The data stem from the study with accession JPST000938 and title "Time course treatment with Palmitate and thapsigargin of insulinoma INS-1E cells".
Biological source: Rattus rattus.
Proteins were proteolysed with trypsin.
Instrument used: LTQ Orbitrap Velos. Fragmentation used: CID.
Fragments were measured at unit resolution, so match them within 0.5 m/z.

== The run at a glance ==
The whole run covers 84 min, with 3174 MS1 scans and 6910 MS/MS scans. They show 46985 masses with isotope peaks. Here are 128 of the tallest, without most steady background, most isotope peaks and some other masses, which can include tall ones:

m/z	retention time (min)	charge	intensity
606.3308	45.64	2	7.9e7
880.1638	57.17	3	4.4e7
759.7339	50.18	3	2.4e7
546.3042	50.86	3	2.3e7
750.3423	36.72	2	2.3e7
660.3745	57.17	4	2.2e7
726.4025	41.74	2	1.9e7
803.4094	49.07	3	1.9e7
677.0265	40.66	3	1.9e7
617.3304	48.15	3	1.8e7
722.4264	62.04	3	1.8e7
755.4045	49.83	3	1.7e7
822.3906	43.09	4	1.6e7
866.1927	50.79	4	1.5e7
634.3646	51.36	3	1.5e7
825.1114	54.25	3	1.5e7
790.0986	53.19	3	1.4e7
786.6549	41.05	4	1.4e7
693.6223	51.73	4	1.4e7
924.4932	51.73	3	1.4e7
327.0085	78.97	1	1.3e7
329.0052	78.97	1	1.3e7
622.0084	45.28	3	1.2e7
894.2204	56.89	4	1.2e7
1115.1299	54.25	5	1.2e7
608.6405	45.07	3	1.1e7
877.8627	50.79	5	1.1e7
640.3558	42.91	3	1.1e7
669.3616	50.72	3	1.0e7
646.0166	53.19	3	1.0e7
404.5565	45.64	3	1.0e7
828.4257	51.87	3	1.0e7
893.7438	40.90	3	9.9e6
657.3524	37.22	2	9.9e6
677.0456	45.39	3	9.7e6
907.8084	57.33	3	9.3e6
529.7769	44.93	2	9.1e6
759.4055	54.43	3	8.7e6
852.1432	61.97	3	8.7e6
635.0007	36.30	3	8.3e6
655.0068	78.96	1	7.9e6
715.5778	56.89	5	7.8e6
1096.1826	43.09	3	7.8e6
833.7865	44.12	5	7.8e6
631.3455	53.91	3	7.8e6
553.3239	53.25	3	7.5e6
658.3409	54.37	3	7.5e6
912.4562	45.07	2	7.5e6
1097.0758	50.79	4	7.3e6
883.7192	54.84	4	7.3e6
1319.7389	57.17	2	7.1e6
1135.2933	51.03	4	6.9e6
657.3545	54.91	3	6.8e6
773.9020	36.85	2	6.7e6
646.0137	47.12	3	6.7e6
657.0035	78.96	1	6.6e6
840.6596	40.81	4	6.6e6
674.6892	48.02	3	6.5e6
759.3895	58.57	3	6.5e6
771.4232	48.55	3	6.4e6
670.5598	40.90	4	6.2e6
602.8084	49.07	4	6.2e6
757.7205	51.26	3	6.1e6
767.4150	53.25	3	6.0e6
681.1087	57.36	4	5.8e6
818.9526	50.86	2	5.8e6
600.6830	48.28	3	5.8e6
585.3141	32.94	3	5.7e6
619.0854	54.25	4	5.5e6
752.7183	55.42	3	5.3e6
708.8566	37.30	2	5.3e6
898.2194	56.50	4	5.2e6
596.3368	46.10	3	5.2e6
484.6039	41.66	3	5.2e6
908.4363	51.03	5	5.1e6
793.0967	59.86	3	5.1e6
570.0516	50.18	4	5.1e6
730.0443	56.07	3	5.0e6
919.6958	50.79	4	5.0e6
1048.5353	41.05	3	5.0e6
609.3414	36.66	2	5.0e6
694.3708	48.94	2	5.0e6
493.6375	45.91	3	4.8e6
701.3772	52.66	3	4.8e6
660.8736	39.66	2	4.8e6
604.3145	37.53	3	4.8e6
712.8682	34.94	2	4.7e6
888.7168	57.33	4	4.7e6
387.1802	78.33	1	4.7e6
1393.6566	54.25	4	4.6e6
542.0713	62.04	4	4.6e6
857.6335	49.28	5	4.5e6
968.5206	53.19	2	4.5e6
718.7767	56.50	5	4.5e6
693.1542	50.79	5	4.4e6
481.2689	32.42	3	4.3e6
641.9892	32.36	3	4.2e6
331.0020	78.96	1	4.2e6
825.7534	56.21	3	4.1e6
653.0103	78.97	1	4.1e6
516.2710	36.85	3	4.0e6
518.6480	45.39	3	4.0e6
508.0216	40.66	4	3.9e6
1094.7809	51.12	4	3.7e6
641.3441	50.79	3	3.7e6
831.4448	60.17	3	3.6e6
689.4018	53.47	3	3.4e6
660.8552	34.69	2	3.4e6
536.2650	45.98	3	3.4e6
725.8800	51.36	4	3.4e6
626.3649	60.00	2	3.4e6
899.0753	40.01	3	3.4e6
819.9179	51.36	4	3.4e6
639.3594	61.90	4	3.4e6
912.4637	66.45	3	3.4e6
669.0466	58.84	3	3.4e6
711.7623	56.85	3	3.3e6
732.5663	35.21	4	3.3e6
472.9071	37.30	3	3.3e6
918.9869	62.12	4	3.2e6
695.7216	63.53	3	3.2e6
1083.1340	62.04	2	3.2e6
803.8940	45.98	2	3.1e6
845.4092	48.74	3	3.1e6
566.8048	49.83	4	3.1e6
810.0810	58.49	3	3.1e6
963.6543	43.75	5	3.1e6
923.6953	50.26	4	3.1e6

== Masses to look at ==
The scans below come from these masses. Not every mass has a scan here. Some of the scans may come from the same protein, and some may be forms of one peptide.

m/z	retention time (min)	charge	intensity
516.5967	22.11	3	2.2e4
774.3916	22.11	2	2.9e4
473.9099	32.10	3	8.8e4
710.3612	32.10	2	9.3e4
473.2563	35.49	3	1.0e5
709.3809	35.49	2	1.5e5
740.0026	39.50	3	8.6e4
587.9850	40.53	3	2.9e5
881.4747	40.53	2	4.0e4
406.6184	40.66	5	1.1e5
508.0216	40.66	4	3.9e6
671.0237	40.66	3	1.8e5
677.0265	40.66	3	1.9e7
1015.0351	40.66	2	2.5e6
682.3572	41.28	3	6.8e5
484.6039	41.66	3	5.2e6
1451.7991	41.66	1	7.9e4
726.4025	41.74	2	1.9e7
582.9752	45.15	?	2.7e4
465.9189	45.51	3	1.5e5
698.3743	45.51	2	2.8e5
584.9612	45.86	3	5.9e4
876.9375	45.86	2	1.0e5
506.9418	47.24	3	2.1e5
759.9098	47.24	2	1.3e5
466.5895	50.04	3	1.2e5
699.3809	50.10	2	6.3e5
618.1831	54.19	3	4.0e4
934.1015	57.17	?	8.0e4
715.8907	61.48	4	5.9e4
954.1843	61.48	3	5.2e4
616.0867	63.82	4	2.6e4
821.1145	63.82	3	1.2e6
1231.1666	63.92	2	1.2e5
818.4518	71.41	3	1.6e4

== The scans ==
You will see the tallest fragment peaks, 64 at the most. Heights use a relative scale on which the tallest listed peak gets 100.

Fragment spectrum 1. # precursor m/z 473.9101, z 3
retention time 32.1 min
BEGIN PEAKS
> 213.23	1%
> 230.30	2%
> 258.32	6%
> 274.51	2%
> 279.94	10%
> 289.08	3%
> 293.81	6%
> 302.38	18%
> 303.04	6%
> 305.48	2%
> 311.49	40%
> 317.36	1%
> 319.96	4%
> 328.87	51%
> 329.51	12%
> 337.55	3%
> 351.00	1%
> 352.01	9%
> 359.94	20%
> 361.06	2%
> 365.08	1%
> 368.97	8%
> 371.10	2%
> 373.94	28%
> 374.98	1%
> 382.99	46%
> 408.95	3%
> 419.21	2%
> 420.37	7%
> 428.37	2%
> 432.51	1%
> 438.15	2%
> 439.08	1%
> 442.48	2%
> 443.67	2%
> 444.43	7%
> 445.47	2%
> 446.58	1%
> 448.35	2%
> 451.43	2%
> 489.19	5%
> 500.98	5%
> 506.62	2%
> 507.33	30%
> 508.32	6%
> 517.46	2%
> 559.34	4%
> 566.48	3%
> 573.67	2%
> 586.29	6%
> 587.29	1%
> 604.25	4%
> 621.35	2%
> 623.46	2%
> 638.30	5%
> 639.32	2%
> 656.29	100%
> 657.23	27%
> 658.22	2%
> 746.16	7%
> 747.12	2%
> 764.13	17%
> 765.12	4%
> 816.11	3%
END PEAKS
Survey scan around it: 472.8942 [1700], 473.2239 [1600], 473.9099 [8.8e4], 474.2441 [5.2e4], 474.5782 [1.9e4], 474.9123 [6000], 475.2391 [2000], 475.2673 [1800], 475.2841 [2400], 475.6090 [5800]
Explained peaks:
- 444.43: y4
- 559.34: y5
- 279.94: y5²⁺
- 656.29: y6
- 328.87: y6²⁺
- 408.95: y7²⁺
- 500.98: y9²⁺
- 420.37: b1
- 507.33: b2
- 604.25: b3
- 382.99: b4²⁺
- 517.46: b7²⁺
- 586.29: b3-H2O
- 445.47: y4 13C
- 587.29: b3-H2O 13C
- 657.23: y6 13C
Putative IDs:
1. [iTRAQ8plex]-DSPC[Carbamidomethyl]PDGIVR, 99%
From: MARVEL domain containing 2 (Marveld2, A0ABK0LD49, Rattus norvegicus)

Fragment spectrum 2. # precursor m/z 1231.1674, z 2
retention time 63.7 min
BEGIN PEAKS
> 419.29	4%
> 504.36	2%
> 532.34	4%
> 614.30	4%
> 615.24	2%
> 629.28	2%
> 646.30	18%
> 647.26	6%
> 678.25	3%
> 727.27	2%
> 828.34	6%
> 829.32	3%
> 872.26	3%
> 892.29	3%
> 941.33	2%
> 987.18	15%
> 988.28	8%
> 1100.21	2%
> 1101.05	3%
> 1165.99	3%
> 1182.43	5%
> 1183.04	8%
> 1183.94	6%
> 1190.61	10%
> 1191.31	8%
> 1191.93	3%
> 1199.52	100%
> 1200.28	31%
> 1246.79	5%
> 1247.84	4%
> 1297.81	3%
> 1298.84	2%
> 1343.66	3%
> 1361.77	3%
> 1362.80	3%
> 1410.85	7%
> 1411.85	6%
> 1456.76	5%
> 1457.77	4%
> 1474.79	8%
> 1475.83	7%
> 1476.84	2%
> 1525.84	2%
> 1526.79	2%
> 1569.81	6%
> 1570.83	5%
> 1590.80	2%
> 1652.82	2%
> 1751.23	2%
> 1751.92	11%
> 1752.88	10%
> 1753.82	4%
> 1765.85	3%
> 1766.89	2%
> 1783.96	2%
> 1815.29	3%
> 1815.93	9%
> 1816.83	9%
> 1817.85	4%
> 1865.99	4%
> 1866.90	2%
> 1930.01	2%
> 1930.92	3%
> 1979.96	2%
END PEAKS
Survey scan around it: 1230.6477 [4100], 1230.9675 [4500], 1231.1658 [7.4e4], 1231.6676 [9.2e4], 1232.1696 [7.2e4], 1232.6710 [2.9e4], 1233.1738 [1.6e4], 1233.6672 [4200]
Explained peaks:
- 678.25: y6
- 1246.79: y11
- 1361.77: y12
- 1474.79: y13
- 1815.93: y16
- 1930.01: y17
- 419.29: b1
- 532.34: b2
- 646.30: b3
- 1343.66: b9
- 1569.81: b11
- 1783.96: b13
- 629.28: b3-NH3
- 1652.82: b12-H2O
- 1765.85: b13-H2O
- 504.36: a2
- 647.26: b3 13C
- 1247.84: y11 13C
- 1362.80: y12 13C
- 1475.83: y13 13C
- 1570.83: b11 13C
- 1816.83: y16 13C
- 1930.92: y17 13C
Putative IDs:
1. [iTRAQ8plex]-NLNPEDIDQLITISGM[Oxidation]VIR, 99%
From: DNA replication licensing factor MCM4 (Mcm4, A6JSR9, Rattus norvegicus)

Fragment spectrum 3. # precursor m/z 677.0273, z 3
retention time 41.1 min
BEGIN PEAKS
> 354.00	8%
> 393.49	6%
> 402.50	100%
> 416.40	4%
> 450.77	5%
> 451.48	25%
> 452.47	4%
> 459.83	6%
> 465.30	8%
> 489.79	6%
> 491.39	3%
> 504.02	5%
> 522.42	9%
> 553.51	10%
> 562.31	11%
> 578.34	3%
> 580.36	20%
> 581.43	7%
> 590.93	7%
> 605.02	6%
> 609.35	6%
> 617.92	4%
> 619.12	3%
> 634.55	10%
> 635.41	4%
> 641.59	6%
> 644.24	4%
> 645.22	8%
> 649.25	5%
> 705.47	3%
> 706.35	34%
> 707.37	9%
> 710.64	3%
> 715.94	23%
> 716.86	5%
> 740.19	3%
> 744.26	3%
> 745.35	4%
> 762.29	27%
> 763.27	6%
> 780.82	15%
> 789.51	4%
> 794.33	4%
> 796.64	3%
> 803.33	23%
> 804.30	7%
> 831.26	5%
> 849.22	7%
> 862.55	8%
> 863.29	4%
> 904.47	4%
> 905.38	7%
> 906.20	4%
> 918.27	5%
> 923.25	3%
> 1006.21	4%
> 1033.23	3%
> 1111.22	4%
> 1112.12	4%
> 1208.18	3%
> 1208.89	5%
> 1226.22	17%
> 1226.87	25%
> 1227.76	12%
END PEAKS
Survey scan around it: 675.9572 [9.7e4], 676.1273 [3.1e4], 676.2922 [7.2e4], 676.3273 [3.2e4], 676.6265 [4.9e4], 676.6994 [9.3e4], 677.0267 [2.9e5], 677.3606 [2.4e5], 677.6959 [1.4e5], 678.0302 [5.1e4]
Explained peaks:
- 451.48: y1
- 522.42: y2
- 609.35: y3
- 706.35: y4
- 803.33: y5
- 402.50: y5²⁺
- 590.93: y8²⁺
- 634.55: y9²⁺
- 491.39: b2
- 562.31: b3
- 762.29: b5
- 645.22: b4-H2O
- 780.82: b13-H2O²⁺
- 452.47: y1 13C
- 707.37: y4 13C
- 763.27: b5 13C
- 804.30: y5 13C
Putative IDs:
1. [iTRAQ8plex]-GEATVSFDDPPSAK[iTRAQ8plex], 99%
From: TATA-box binding protein associated factor 15 (Taf15, B2RYG5, Rattus norvegicus)

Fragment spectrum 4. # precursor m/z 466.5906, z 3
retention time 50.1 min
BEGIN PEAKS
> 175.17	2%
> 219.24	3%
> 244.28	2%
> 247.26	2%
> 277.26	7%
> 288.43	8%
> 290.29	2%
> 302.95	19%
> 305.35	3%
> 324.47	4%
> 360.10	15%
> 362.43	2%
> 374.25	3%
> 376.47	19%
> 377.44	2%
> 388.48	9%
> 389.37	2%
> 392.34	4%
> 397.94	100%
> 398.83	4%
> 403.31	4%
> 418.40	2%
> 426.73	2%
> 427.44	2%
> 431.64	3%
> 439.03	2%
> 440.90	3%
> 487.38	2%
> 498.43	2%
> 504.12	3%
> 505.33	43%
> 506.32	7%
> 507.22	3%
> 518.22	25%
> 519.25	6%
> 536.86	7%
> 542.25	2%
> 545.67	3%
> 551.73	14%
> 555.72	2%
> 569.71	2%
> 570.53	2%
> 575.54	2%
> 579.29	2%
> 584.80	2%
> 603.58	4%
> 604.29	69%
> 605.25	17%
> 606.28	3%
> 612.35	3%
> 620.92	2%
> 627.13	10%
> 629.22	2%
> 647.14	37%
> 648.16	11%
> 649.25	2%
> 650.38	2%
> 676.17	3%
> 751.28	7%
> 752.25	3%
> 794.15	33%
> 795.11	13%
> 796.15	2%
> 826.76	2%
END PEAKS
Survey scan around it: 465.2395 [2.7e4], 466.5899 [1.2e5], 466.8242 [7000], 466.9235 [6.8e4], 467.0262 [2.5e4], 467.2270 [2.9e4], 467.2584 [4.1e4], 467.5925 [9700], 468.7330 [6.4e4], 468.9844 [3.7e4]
Explained peaks:
- 288.43: y2
- 403.31: y3
- 518.22: y4
- 647.14: y5
- 794.15: y6
- 397.94: y6²⁺
- 392.34: b1
- 505.33: b2
- 604.29: b3
- 302.95: b3²⁺
- 751.28: b4
- 376.47: b4²⁺
- 506.32: b2 13C
- 519.25: y4 13C
- 605.25: b3 13C
- 648.16: y5 13C
- 752.25: b4 13C
- 795.11: y6 13C
Putative IDs:
1. [iTRAQ8plex]-SLVFEDDLR, 99%
From: procollagen galactosyltransferase (Colgalt1, A6K9X0, Rattus norvegicus)

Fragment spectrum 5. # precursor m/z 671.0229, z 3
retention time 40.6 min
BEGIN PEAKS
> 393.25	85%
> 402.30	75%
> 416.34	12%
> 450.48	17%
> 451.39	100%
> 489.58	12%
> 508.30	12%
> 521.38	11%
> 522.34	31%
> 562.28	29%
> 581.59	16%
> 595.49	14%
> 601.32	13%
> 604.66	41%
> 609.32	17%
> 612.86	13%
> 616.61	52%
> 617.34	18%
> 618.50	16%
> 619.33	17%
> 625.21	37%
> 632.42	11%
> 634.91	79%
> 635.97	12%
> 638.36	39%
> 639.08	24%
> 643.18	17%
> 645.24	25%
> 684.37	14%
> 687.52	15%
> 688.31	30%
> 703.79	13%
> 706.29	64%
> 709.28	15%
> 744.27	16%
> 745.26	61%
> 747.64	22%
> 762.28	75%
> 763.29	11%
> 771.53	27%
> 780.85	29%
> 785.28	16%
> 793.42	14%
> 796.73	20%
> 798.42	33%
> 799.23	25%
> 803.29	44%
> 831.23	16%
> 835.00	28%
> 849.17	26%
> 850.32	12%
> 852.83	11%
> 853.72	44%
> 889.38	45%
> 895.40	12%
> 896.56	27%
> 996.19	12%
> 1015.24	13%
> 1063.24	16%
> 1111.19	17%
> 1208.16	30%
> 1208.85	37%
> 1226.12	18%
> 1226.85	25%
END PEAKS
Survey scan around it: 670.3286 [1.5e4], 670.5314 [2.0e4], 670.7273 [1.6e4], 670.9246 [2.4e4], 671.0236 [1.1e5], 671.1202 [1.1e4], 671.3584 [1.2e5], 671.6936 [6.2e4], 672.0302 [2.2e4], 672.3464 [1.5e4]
Relative to scan 3, this peptide measures about 18.01 Da lighter. Shared peaks include that scan's b3, b5, y1, y2, y3, y4, y5 and y5²⁺. Shifted by that mass, divided by the ion's charge: that scan's y8²⁺ to 581.59, y9²⁺ to 625.21.
Explained peaks:
- 451.39: y1
- 522.34: y2
- 609.32: y3
- 706.29: y4
- 803.29: y5
- 402.30: y5²⁺
- 1015.24: y7
- 508.30: y7²⁺
- 581.59: y8²⁺
- 625.21: y9²⁺
- 562.28: b3
- 762.28: b5
- 849.17: b6
- 604.66: b9²⁺
- 745.26: b12²⁺
- 780.85: b13²⁺
- 785.28: y5-H2O
- 645.24: b4-H2O
- 744.27: b5-H2O
- 831.23: b6-H2O
- 763.29: b5 13C
- 850.32: b6 13C
Putative IDs:
1. [iTRAQ8plex]-GEATVSFDD[Dehydrated]PPSAK[iTRAQ8plex], 55%
2. [iTRAQ8plex]-GEATVSFD[Dehydrated]DPPSAK[iTRAQ8plex], 25%
3. [iTRAQ8plex]-GEATVS[Dehydrated]FDDPPSAK[iTRAQ8plex], 5%
4. something unlisted, 15%
From: TATA-box binding protein associated factor 15 (Taf15, B2RYG5, Rattus norvegicus)

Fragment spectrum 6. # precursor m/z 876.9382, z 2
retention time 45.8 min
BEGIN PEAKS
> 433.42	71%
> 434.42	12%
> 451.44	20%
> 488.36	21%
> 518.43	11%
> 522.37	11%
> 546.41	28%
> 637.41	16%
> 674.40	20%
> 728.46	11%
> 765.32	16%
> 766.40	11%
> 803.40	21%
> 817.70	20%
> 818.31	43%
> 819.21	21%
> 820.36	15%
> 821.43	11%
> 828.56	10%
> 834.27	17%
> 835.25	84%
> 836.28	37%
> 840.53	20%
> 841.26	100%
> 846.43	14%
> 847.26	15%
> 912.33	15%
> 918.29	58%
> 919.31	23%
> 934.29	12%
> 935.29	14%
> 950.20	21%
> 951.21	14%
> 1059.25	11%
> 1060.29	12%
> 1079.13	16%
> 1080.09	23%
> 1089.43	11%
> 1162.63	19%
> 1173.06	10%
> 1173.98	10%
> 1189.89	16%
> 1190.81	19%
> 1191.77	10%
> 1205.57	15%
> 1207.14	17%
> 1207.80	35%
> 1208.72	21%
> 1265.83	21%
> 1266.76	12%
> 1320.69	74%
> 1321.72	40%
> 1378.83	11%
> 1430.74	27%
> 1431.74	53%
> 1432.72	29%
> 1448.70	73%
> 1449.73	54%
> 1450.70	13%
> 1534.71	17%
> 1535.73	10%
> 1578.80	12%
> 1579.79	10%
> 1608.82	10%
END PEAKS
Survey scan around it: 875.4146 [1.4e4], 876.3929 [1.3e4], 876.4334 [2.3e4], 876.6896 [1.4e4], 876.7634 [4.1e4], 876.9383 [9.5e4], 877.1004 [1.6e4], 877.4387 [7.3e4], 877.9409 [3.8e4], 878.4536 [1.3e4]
Explained peaks:
- 488.36: y4
- 835.25: y6
- 1207.80: y9
- 1320.69: y10
- 433.42: b1
- 546.41: b2
- 674.40: b3
- 803.40: b4
- 918.29: b5
- 1378.83: b8
- 1578.80: b10
- 1431.74: b9-H2O
- 518.43: a2
- 434.42: b1 13C
- 836.28: y6 13C
- 919.31: b5 13C
- 1208.72: y9 13C
- 1321.72: y10 13C
- 1579.79: b10 13C
Putative IDs:
1. [iTRAQ8plex]-QIQEDW[Dioxidation]ELAER, 90%
From: RAB guanine nucleotide exchange factor 1 (Rabgef1, A0A8I6ABA8, Rattus norvegicus)

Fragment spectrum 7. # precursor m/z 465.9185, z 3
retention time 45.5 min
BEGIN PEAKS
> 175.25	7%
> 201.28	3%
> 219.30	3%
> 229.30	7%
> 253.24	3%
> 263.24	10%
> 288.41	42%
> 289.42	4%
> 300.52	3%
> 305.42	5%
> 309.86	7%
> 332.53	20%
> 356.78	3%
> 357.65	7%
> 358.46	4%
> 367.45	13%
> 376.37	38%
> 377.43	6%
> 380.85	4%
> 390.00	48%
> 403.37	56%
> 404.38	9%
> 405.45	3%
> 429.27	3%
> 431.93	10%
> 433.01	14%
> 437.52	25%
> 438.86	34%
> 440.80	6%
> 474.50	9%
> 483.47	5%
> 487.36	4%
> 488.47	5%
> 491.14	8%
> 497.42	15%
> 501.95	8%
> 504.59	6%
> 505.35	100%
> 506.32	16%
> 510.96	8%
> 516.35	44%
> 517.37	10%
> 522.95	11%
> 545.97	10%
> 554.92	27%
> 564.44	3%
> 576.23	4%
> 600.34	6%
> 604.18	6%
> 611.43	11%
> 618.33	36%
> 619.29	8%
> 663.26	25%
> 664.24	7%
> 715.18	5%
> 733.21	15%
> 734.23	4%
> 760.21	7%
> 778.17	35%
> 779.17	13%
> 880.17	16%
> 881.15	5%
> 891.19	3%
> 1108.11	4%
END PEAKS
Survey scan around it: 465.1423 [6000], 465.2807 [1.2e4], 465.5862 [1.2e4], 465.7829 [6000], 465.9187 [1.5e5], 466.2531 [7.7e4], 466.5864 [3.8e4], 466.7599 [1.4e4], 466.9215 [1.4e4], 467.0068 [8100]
Explained peaks:
- 175.25: y1
- 288.41: y2
- 403.37: y3
- 516.35: y4
- 663.26: y5
- 332.53: y5²⁺
- 778.17: y6
- 390.00: y6²⁺
- 510.96: y8²⁺
- 376.37: b1
- 505.35: b2
- 618.33: b3
- 733.21: b4
- 367.45: b4²⁺
- 440.80: b5²⁺
- 497.42: b6²⁺
- 554.92: b7²⁺
- 611.43: b8²⁺
- 487.36: b2-H2O
- 600.34: b3-H2O
- 431.93: b5-H2O²⁺
- 545.97: b7-H2O²⁺
- 377.43: b1 13C
- 404.38: y3 13C
- 506.32: b2 13C
- 517.37: y4 13C
- 619.29: b3 13C
- 664.24: y5 13C
- 734.23: b4 13C
- 779.17: y6 13C
Putative IDs:
1. [iTRAQ8plex]-AEIDM[Oxidation]LDIR, 99%
From: a variant or close relative of Annexin A4 (Anxa4, P55260, Rattus norvegicus)

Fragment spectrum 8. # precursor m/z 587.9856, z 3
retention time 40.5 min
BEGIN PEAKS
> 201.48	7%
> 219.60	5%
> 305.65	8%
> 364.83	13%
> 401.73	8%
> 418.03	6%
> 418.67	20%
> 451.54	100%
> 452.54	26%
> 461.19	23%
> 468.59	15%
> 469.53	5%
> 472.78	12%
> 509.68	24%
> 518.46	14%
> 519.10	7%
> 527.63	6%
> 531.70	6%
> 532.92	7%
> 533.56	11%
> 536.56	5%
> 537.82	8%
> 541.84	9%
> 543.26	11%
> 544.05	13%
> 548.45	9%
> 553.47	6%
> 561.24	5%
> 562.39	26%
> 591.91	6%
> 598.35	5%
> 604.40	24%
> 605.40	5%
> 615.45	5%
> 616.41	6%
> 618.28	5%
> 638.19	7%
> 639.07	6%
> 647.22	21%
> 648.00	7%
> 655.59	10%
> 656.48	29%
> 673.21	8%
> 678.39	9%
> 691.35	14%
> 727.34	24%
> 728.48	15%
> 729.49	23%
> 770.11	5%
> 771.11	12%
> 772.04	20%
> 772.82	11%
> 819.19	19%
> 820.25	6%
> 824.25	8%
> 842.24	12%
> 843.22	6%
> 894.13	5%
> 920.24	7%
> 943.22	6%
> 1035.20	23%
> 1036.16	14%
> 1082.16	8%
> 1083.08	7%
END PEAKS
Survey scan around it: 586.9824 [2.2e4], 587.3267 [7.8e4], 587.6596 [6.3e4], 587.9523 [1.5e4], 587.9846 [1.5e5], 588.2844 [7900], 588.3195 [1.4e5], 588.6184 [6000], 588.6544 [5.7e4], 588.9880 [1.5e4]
Explained peaks:
- 727.34: y3
- 842.24: y4
- 536.56: y6²⁺
- 615.45: y8²⁺
- 604.40: b3
- 691.35: b4
- 920.24: b6
- 461.19: b6²⁺
- 518.46: b7²⁺
- 591.91: b8²⁺
- 656.48: b9²⁺
- 647.22: b9-H2O²⁺
- 451.54: y1 or b6-H2O²⁺
- 673.21: y9²⁺ or b4-H2O
- 605.40: b3 13C
- 728.48: y3 13C
- 843.22: y4 13C
Putative IDs:
1. [iTRAQ8plex]-IDASQTDFEK[iTRAQ8plex], 99%
From: Protein transport protein Sec31A (Sec31a, Q9Z2Q1, Rattus norvegicus)

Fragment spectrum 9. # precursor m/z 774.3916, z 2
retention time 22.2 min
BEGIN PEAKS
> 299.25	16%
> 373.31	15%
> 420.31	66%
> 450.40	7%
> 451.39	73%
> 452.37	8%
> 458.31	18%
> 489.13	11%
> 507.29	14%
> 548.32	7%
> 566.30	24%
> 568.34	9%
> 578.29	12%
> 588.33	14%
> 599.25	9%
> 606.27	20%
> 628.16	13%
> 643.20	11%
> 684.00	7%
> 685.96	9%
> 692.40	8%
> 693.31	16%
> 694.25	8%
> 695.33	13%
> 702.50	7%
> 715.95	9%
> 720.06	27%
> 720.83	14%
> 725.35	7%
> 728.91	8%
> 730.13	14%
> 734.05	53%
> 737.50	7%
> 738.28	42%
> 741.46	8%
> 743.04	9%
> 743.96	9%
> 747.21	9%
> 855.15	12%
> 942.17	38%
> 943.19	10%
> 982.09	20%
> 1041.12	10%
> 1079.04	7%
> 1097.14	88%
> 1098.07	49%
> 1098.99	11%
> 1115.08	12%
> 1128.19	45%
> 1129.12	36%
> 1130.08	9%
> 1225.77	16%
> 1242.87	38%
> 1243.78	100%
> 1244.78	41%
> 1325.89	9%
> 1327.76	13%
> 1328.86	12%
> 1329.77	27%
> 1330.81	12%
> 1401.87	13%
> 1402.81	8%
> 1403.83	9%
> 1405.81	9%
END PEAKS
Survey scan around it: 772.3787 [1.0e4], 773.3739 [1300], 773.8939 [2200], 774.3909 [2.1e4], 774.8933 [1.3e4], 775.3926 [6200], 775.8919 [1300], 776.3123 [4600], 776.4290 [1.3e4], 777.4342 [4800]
Explained peaks:
- 451.39: y1
- 566.30: y2
- 695.33: y3
- 855.15: y4
- 942.17: y5
- 1128.19: y7
- 420.31: b1
- 507.29: b2
- 606.27: b3
- 693.31: b4
- 548.32: y2-H2O
- 489.13: b2-H2O
- 588.33: b3-H2O
- 578.29: a3
- 452.37: y1 13C
- 694.25: b4 13C
- 943.19: y5 13C
- 1129.12: y7 13C
Putative IDs:
1. [iTRAQ8plex]-DSVSC[Carbamidomethyl]EDK[iTRAQ8plex], 99%
From: Dystonin (Dst, A0A8I5ZQD4, Rattus norvegicus)

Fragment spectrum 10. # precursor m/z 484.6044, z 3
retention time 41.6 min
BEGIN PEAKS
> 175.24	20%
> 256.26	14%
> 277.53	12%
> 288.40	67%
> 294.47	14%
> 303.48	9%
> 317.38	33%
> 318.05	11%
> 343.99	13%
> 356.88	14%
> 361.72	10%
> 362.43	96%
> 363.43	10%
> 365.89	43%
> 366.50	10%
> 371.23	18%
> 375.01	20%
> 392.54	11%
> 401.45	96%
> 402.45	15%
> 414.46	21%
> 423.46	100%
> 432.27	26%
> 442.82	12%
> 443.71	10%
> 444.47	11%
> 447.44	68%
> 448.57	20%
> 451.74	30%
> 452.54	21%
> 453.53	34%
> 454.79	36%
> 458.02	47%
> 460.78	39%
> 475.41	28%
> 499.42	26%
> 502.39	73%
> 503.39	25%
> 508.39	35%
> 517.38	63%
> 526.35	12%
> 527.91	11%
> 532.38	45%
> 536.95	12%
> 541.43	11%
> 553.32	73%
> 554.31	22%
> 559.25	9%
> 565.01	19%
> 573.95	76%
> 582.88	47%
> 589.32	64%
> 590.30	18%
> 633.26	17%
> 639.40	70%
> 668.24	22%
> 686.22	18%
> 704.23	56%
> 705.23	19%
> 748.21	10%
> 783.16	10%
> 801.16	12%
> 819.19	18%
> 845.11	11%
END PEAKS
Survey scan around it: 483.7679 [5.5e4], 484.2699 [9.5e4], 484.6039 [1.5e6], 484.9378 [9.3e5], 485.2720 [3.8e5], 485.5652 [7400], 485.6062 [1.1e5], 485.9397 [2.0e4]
Explained peaks:
- 175.24: y1
- 288.40: y2
- 401.45: y3
- 502.39: y4
- 589.32: y5
- 460.78: y8²⁺
- 362.43: b1
- 475.41: b2
- 532.38: b3
- 633.26: b4
- 375.01: b5²⁺
- 432.27: b6²⁺
- 526.35: b8²⁺
- 582.88: b9²⁺
- 639.40: b10²⁺
- 365.89: b5-H2O²⁺
- 423.46: b6-H2O²⁺
- 517.38: b8-H2O²⁺
- 573.95: b9-H2O²⁺
- 447.44: a2
- 363.43: b1 13C
- 402.45: y3 13C
- 503.39: y4 13C
- 590.30: y5 13C
Putative IDs:
1. [iTRAQ8plex]-GLGTDDSTLIR, 99%
From: Annexin A4 (Anxa4, P55260, Rattus norvegicus)

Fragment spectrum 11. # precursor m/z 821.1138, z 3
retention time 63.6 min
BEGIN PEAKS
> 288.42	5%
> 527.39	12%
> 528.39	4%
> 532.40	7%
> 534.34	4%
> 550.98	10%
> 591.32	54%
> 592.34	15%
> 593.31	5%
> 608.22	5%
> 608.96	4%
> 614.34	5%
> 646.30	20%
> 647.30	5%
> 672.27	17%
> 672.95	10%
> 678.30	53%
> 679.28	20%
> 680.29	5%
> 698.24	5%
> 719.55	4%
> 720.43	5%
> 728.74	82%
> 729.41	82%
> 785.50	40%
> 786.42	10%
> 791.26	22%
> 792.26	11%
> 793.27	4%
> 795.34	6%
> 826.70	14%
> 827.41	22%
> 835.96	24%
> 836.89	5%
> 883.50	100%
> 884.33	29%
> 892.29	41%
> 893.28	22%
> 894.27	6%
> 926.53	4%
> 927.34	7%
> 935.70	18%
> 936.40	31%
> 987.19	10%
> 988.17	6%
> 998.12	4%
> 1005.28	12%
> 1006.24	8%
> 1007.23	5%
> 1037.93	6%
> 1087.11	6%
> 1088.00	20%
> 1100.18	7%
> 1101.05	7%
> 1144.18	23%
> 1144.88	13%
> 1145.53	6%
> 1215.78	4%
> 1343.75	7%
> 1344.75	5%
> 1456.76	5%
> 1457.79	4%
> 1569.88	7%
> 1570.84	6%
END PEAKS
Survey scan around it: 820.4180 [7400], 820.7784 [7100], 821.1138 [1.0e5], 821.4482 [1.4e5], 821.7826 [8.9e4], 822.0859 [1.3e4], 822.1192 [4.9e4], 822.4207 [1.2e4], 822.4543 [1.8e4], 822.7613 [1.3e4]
Same neutral mass as scan 2, in a different charge state and at about the same time. The peaks in common include scan 2's b2, b3, b11 and y6.
Explained peaks:
- 534.34: y4
- 591.32: y5
- 678.30: y6
- 791.26: y7
- 892.29: y8
- 1005.28: y9
- 795.34: y14²⁺
- 532.40: b2
- 646.30: b3
- 987.19: b6
- 728.74: b10²⁺
- 1569.88: b11
- 785.50: b11²⁺
- 835.96: b12²⁺
- 936.40: b14²⁺
- 1037.93: b16²⁺
- 1088.00: b17²⁺
- 1144.18: b18²⁺
- 826.70: b12-H2O²⁺
- 883.50: b13-H2O²⁺
- 550.98: y10-H2O²⁺ or b7²⁺
- 672.27: b9²⁺ or y12-H2O²⁺
- 592.34: y5 13C
- 647.30: b3 13C
- 679.28: y6 13C
- 792.26: y7 13C
- 893.28: y8 13C
- 988.17: b6 13C
- 1006.24: y9 13C
- 1570.84: b11 13C
Putative IDs:
1. [iTRAQ8plex]-NLNPEDIDQLITISGM[Oxidation]VIR, 99%
From: DNA replication licensing factor MCM4 (Mcm4, A6JSR9, Rattus norvegicus)

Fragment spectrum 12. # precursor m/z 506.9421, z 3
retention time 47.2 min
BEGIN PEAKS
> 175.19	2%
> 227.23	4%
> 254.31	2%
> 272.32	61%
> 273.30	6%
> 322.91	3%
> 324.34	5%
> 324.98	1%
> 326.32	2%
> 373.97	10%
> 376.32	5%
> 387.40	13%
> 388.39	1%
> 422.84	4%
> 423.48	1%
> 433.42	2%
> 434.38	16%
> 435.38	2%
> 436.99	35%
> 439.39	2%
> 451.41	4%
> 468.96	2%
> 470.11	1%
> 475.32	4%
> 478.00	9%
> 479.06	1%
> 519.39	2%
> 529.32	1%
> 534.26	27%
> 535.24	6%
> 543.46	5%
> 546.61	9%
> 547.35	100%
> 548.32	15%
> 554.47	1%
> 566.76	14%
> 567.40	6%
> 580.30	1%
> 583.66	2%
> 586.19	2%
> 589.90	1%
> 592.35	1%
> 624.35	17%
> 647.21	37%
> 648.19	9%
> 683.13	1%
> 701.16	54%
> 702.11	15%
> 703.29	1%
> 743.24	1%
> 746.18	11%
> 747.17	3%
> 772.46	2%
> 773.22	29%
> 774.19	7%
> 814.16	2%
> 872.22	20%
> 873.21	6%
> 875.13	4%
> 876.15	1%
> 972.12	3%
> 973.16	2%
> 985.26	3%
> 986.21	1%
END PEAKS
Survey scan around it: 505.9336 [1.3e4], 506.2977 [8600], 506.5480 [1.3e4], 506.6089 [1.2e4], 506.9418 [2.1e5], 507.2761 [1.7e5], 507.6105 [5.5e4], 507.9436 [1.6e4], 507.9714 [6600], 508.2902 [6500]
Explained peaks:
- 175.19: y1
- 272.32: y2
- 534.26: y4
- 647.21: y5
- 324.34: y5²⁺
- 746.18: y6
- 373.97: y6²⁺
- 543.46: y9²⁺
- 434.38: b1
- 547.35: b2
- 773.22: b4
- 436.99: b5²⁺
- 566.76: b7²⁺
- 624.35: b8²⁺
- 478.00: y8-H2O²⁺
- 519.39: a2
- 387.40: y3 or b4²⁺
- 435.38: b1 13C
- 535.24: y4 13C
- 548.32: b2 13C
- 648.19: y5 13C
- 747.17: y6 13C
- 774.19: b4 13C
Putative IDs:
1. [iTRAQ8plex]-EIPEVLM[Oxidation]DPR, 99%
From: Serine/threonine-protein kinase PLK1 (Plk1, Q62673, Rattus norvegicus)

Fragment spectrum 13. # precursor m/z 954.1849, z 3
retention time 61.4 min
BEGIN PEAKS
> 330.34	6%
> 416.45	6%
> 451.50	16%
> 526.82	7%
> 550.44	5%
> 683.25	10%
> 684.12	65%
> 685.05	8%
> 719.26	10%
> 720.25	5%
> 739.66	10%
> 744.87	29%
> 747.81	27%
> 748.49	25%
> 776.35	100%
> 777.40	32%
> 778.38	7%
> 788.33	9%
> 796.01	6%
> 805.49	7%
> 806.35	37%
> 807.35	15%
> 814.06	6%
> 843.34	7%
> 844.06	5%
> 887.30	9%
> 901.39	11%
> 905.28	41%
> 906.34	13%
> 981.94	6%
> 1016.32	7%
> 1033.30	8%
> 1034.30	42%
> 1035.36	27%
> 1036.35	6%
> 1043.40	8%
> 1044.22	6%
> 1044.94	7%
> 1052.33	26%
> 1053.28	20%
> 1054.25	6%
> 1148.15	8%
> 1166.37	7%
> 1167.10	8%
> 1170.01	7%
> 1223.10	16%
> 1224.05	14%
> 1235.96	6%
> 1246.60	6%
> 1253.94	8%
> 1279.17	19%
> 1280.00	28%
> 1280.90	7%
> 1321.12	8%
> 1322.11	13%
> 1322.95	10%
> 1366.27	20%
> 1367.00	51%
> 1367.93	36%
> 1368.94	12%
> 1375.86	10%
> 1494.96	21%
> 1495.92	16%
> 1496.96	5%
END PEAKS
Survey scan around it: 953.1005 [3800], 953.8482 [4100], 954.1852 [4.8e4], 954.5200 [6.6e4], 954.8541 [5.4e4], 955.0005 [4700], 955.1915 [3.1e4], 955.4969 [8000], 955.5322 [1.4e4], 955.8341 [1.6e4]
Explained peaks:
- 550.44: y2
- 776.35: y4
- 1034.30: y6
- 747.81: y10²⁺
- 806.35: b5
- 1052.33: b7
- 684.12: b10²⁺
- 814.06: b12²⁺
- 887.30: y5-H2O
- 1016.32: y6-H2O
- 788.33: b5-H2O
- 905.28: y5 or y13²⁺
- 777.40: y4 13C
- 807.35: b5 13C
- 1035.36: y6 13C
- 1053.28: b7 13C
Putative IDs:
1. [iTRAQ8plex]-DSVTVFVSNLPYSIEEPEVK[iTRAQ8plex], 90%
From: Spliceosome associated factor 3, U4/U6 recycling protein (Sart3, D3ZAS8, Rattus norvegicus)

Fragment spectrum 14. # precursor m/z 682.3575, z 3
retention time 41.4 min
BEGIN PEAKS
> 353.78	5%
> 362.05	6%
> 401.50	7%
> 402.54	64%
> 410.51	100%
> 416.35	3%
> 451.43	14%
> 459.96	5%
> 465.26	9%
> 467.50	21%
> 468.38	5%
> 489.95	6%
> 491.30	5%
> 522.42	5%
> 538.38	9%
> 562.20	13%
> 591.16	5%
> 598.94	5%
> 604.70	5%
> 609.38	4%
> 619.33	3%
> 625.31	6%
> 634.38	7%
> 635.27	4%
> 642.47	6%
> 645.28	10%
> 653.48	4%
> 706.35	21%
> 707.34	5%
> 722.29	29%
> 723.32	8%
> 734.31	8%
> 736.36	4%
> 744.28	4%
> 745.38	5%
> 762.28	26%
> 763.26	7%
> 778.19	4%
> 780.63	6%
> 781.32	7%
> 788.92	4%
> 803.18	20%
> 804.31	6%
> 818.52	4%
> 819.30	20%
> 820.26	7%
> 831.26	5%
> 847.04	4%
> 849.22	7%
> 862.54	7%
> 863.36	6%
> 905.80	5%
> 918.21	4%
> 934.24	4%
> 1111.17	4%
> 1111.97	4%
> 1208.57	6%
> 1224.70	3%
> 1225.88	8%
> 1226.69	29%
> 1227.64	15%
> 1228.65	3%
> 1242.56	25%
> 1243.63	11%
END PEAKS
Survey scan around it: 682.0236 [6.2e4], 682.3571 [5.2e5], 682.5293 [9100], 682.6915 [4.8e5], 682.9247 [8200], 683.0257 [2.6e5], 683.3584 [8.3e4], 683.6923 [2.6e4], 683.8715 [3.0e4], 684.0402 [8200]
Compared with scan 3, the neutral mass is about 15.99 Da heavier. The peaks in common include scan 3's b2, b3, y1, y2, y3 and y4. Moved by the same mass, divided by the ion's charge: that scan's y5 to 819.30, y5²⁺ to 410.51, y8²⁺ to 598.94.
Explained peaks:
- 451.43: y1
- 522.42: y2
- 609.38: y3
- 706.35: y4
- 819.30: y5
- 410.51: y5²⁺
- 598.94: y8²⁺
- 362.05: b1
- 491.30: b2
- 562.20: b3
- 849.22: b6
- 1226.69: b9
- 645.28: b4-H2O
- 744.28: b5-H2O
- 762.28: b5 or b12²⁺
- 707.34: y4 13C
- 820.26: y5 13C
- 1227.64: b9 13C
Putative IDs:
1. [iTRAQ8plex]-GEATVSFDDP[Oxidation]PSAK[iTRAQ8plex], 60%
2. [iTRAQ8plex]-GEATVSFDDPP[Oxidation]SAK[iTRAQ8plex], 10%
3. something unlisted, 30%
From: TATA-box binding protein associated factor 15 (Taf15, B2RYG5, Rattus norvegicus), if the peptide is right

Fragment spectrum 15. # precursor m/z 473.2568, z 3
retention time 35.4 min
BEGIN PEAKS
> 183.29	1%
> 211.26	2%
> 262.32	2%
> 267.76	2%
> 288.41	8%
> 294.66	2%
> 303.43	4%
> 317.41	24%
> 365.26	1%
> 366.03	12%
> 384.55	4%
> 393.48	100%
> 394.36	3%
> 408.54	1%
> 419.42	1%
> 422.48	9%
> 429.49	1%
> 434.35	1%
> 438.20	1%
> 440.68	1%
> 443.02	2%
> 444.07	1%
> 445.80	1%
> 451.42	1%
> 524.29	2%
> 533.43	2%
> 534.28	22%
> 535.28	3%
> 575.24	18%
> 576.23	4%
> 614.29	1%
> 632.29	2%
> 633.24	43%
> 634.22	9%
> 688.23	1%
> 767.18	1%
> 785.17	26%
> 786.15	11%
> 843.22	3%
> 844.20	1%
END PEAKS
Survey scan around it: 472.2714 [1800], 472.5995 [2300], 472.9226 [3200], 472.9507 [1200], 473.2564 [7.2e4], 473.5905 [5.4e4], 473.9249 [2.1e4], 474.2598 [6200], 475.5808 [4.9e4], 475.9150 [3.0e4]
Explained peaks:
- 262.32: y2
- 575.24: y5
- 288.41: y5²⁺
- 785.17: y7
- 393.48: y7²⁺
- 534.28: b2
- 633.24: b3
- 317.41: b3²⁺
- 366.03: b4²⁺
- 422.48: b5²⁺
- 535.28: b2 13C
- 576.23: y5 13C
- 634.22: b3 13C
- 786.15: y7 13C
Putative IDs:
1. [iTRAQ8plex]-NDVPLPTDSR, 99%
From: Junctional adhesion molecule C (Jam3, Q68FQ2, Rattus norvegicus)

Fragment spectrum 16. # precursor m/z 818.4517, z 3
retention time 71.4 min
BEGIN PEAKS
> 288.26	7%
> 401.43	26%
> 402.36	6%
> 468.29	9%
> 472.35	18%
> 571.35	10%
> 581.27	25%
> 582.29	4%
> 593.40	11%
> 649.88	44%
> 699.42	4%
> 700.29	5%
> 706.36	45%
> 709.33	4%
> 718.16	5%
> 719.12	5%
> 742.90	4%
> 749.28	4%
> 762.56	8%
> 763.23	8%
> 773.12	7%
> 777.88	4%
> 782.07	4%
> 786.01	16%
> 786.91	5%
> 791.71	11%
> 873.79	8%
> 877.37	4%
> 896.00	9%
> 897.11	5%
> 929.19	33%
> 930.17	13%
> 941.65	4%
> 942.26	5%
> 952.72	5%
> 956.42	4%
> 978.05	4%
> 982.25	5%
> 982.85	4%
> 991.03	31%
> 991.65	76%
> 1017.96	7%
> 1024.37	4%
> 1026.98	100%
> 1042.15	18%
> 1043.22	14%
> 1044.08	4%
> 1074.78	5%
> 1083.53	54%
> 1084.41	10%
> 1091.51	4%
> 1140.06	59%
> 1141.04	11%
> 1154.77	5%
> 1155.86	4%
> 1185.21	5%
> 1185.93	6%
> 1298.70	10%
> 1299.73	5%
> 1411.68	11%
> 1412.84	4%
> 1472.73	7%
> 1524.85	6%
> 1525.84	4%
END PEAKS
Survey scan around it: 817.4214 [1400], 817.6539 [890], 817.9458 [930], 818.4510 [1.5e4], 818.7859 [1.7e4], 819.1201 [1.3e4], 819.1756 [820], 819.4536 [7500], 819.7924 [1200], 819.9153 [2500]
Explained peaks:
- 288.26: y2
- 401.43: y3
- 472.35: y4
- 571.35: y5
- 929.19: y8
- 468.29: b1
- 581.27: b2
- 749.28: b4
- 593.40: b7²⁺
- 1298.70: b8
- 649.88: b8²⁺
- 1411.68: b9
- 706.36: b9²⁺
- 1524.85: b10
- 991.65: b14²⁺
- 1026.98: b15²⁺
- 1083.53: b16²⁺
- 1140.06: b17²⁺
- 1017.96: b15-H2O²⁺
- 402.36: y3 13C
- 582.29: b2 13C
- 930.17: y8 13C
- 1299.73: b8 13C
- 1412.84: b9 13C
- 1525.84: b10 13C
Putative IDs:
1. [iTRAQ8plex]-YIPAFC[Carbamidomethyl]ELLLDDQVALLR, 99%
From: Hepatocyte nuclear factor 4-alpha (Hnf4a, P22449, Rattus norvegicus)

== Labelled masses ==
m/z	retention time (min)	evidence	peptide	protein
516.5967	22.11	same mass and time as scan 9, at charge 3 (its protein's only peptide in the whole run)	[iTRAQ8plex]-DSVSC[Carbamidomethyl]EDK[iTRAQ8plex]	Dst (rests on one peptide)
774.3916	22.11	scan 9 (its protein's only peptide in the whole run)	[iTRAQ8plex]-DSVSC[Carbamidomethyl]EDK[iTRAQ8plex]	Dst (rests on one peptide)
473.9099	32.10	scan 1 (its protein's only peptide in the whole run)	[iTRAQ8plex]-DSPC[Carbamidomethyl]PDGIVR	Marveld2 (rests on one peptide)
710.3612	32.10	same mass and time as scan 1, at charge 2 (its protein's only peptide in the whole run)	[iTRAQ8plex]-DSPC[Carbamidomethyl]PDGIVR	Marveld2 (rests on one peptide)
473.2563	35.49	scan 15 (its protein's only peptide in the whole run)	[iTRAQ8plex]-NDVPLPTDSR	Jam3 (rests on one peptide)
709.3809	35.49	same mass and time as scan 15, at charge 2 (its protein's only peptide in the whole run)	[iTRAQ8plex]-NDVPLPTDSR	Jam3 (rests on one peptide)
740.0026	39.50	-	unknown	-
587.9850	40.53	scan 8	[iTRAQ8plex]-IDASQTDFEK[iTRAQ8plex]	Sec31a
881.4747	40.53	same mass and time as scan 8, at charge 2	[iTRAQ8plex]-IDASQTDFEK[iTRAQ8plex]	Sec31a
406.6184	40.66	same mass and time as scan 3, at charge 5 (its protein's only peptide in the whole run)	[iTRAQ8plex]-GEATVSFDDPPSAK[iTRAQ8plex]	Taf15 (rests on one peptide)
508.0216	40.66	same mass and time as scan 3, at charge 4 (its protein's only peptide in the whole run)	[iTRAQ8plex]-GEATVSFDDPPSAK[iTRAQ8plex]	Taf15 (rests on one peptide)
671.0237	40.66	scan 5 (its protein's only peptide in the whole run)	[iTRAQ8plex]-GEATVSFDD[Dehydrated]PPSAK[iTRAQ8plex] (site uncertain)	Taf15 (rests on one peptide)
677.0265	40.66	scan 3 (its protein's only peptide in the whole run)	[iTRAQ8plex]-GEATVSFDDPPSAK[iTRAQ8plex]	Taf15 (rests on one peptide)
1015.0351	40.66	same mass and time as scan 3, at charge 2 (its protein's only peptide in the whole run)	[iTRAQ8plex]-GEATVSFDDPPSAK[iTRAQ8plex]	Taf15 (rests on one peptide)
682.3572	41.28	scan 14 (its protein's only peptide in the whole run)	[iTRAQ8plex]-GEATVSFDDP[Oxidation]PSAK[iTRAQ8plex] (uncertain)	Taf15, if the peptide is right (rests on one peptide)
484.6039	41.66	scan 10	[iTRAQ8plex]-GLGTDDSTLIR	Anxa4
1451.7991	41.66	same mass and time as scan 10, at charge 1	[iTRAQ8plex]-GLGTDDSTLIR	Anxa4
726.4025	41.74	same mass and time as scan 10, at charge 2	[iTRAQ8plex]-GLGTDDSTLIR	Anxa4
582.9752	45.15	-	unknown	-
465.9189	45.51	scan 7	[iTRAQ8plex]-AEIDM[Oxidation]LDIR	a variant or close relative of Anxa4
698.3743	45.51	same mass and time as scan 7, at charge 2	[iTRAQ8plex]-AEIDM[Oxidation]LDIR	a variant or close relative of Anxa4
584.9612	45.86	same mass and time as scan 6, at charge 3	[iTRAQ8plex]-QIQEDW[Dioxidation]ELAER	Rabgef1
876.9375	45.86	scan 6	[iTRAQ8plex]-QIQEDW[Dioxidation]ELAER	Rabgef1
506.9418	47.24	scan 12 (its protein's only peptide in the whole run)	[iTRAQ8plex]-EIPEVLM[Oxidation]DPR	Plk1 (rests on one peptide)
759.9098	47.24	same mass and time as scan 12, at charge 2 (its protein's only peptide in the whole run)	[iTRAQ8plex]-EIPEVLM[Oxidation]DPR	Plk1 (rests on one peptide)
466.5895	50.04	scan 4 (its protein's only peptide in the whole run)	[iTRAQ8plex]-SLVFEDDLR	Colgalt1 (rests on one peptide)
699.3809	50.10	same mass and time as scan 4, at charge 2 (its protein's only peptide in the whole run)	[iTRAQ8plex]-SLVFEDDLR	Colgalt1 (rests on one peptide)
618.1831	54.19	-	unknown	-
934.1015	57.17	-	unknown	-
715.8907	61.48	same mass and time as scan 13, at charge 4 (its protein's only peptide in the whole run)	[iTRAQ8plex]-DSVTVFVSNLPYSIEEPEVK[iTRAQ8plex]	Sart3 (rests on one peptide)
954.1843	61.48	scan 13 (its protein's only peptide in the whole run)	[iTRAQ8plex]-DSVTVFVSNLPYSIEEPEVK[iTRAQ8plex]	Sart3 (rests on one peptide)
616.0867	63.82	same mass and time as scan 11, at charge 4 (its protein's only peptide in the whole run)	[iTRAQ8plex]-NLNPEDIDQLITISGM[Oxidation]VIR	Mcm4 (rests on one peptide)
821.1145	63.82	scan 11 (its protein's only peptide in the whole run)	[iTRAQ8plex]-NLNPEDIDQLITISGM[Oxidation]VIR	Mcm4 (rests on one peptide)
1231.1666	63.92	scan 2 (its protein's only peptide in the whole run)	[iTRAQ8plex]-NLNPEDIDQLITISGM[Oxidation]VIR	Mcm4 (rests on one peptide)
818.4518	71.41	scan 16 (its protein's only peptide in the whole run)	[iTRAQ8plex]-YIPAFC[Carbamidomethyl]ELLLDDQVALLR	Hnf4a (rests on one peptide)

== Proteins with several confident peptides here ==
- Scans 7 and 10: 2 peptides of Annexin A4 (Anxa4, P55260, Rattus norvegicus) or of its close relatives.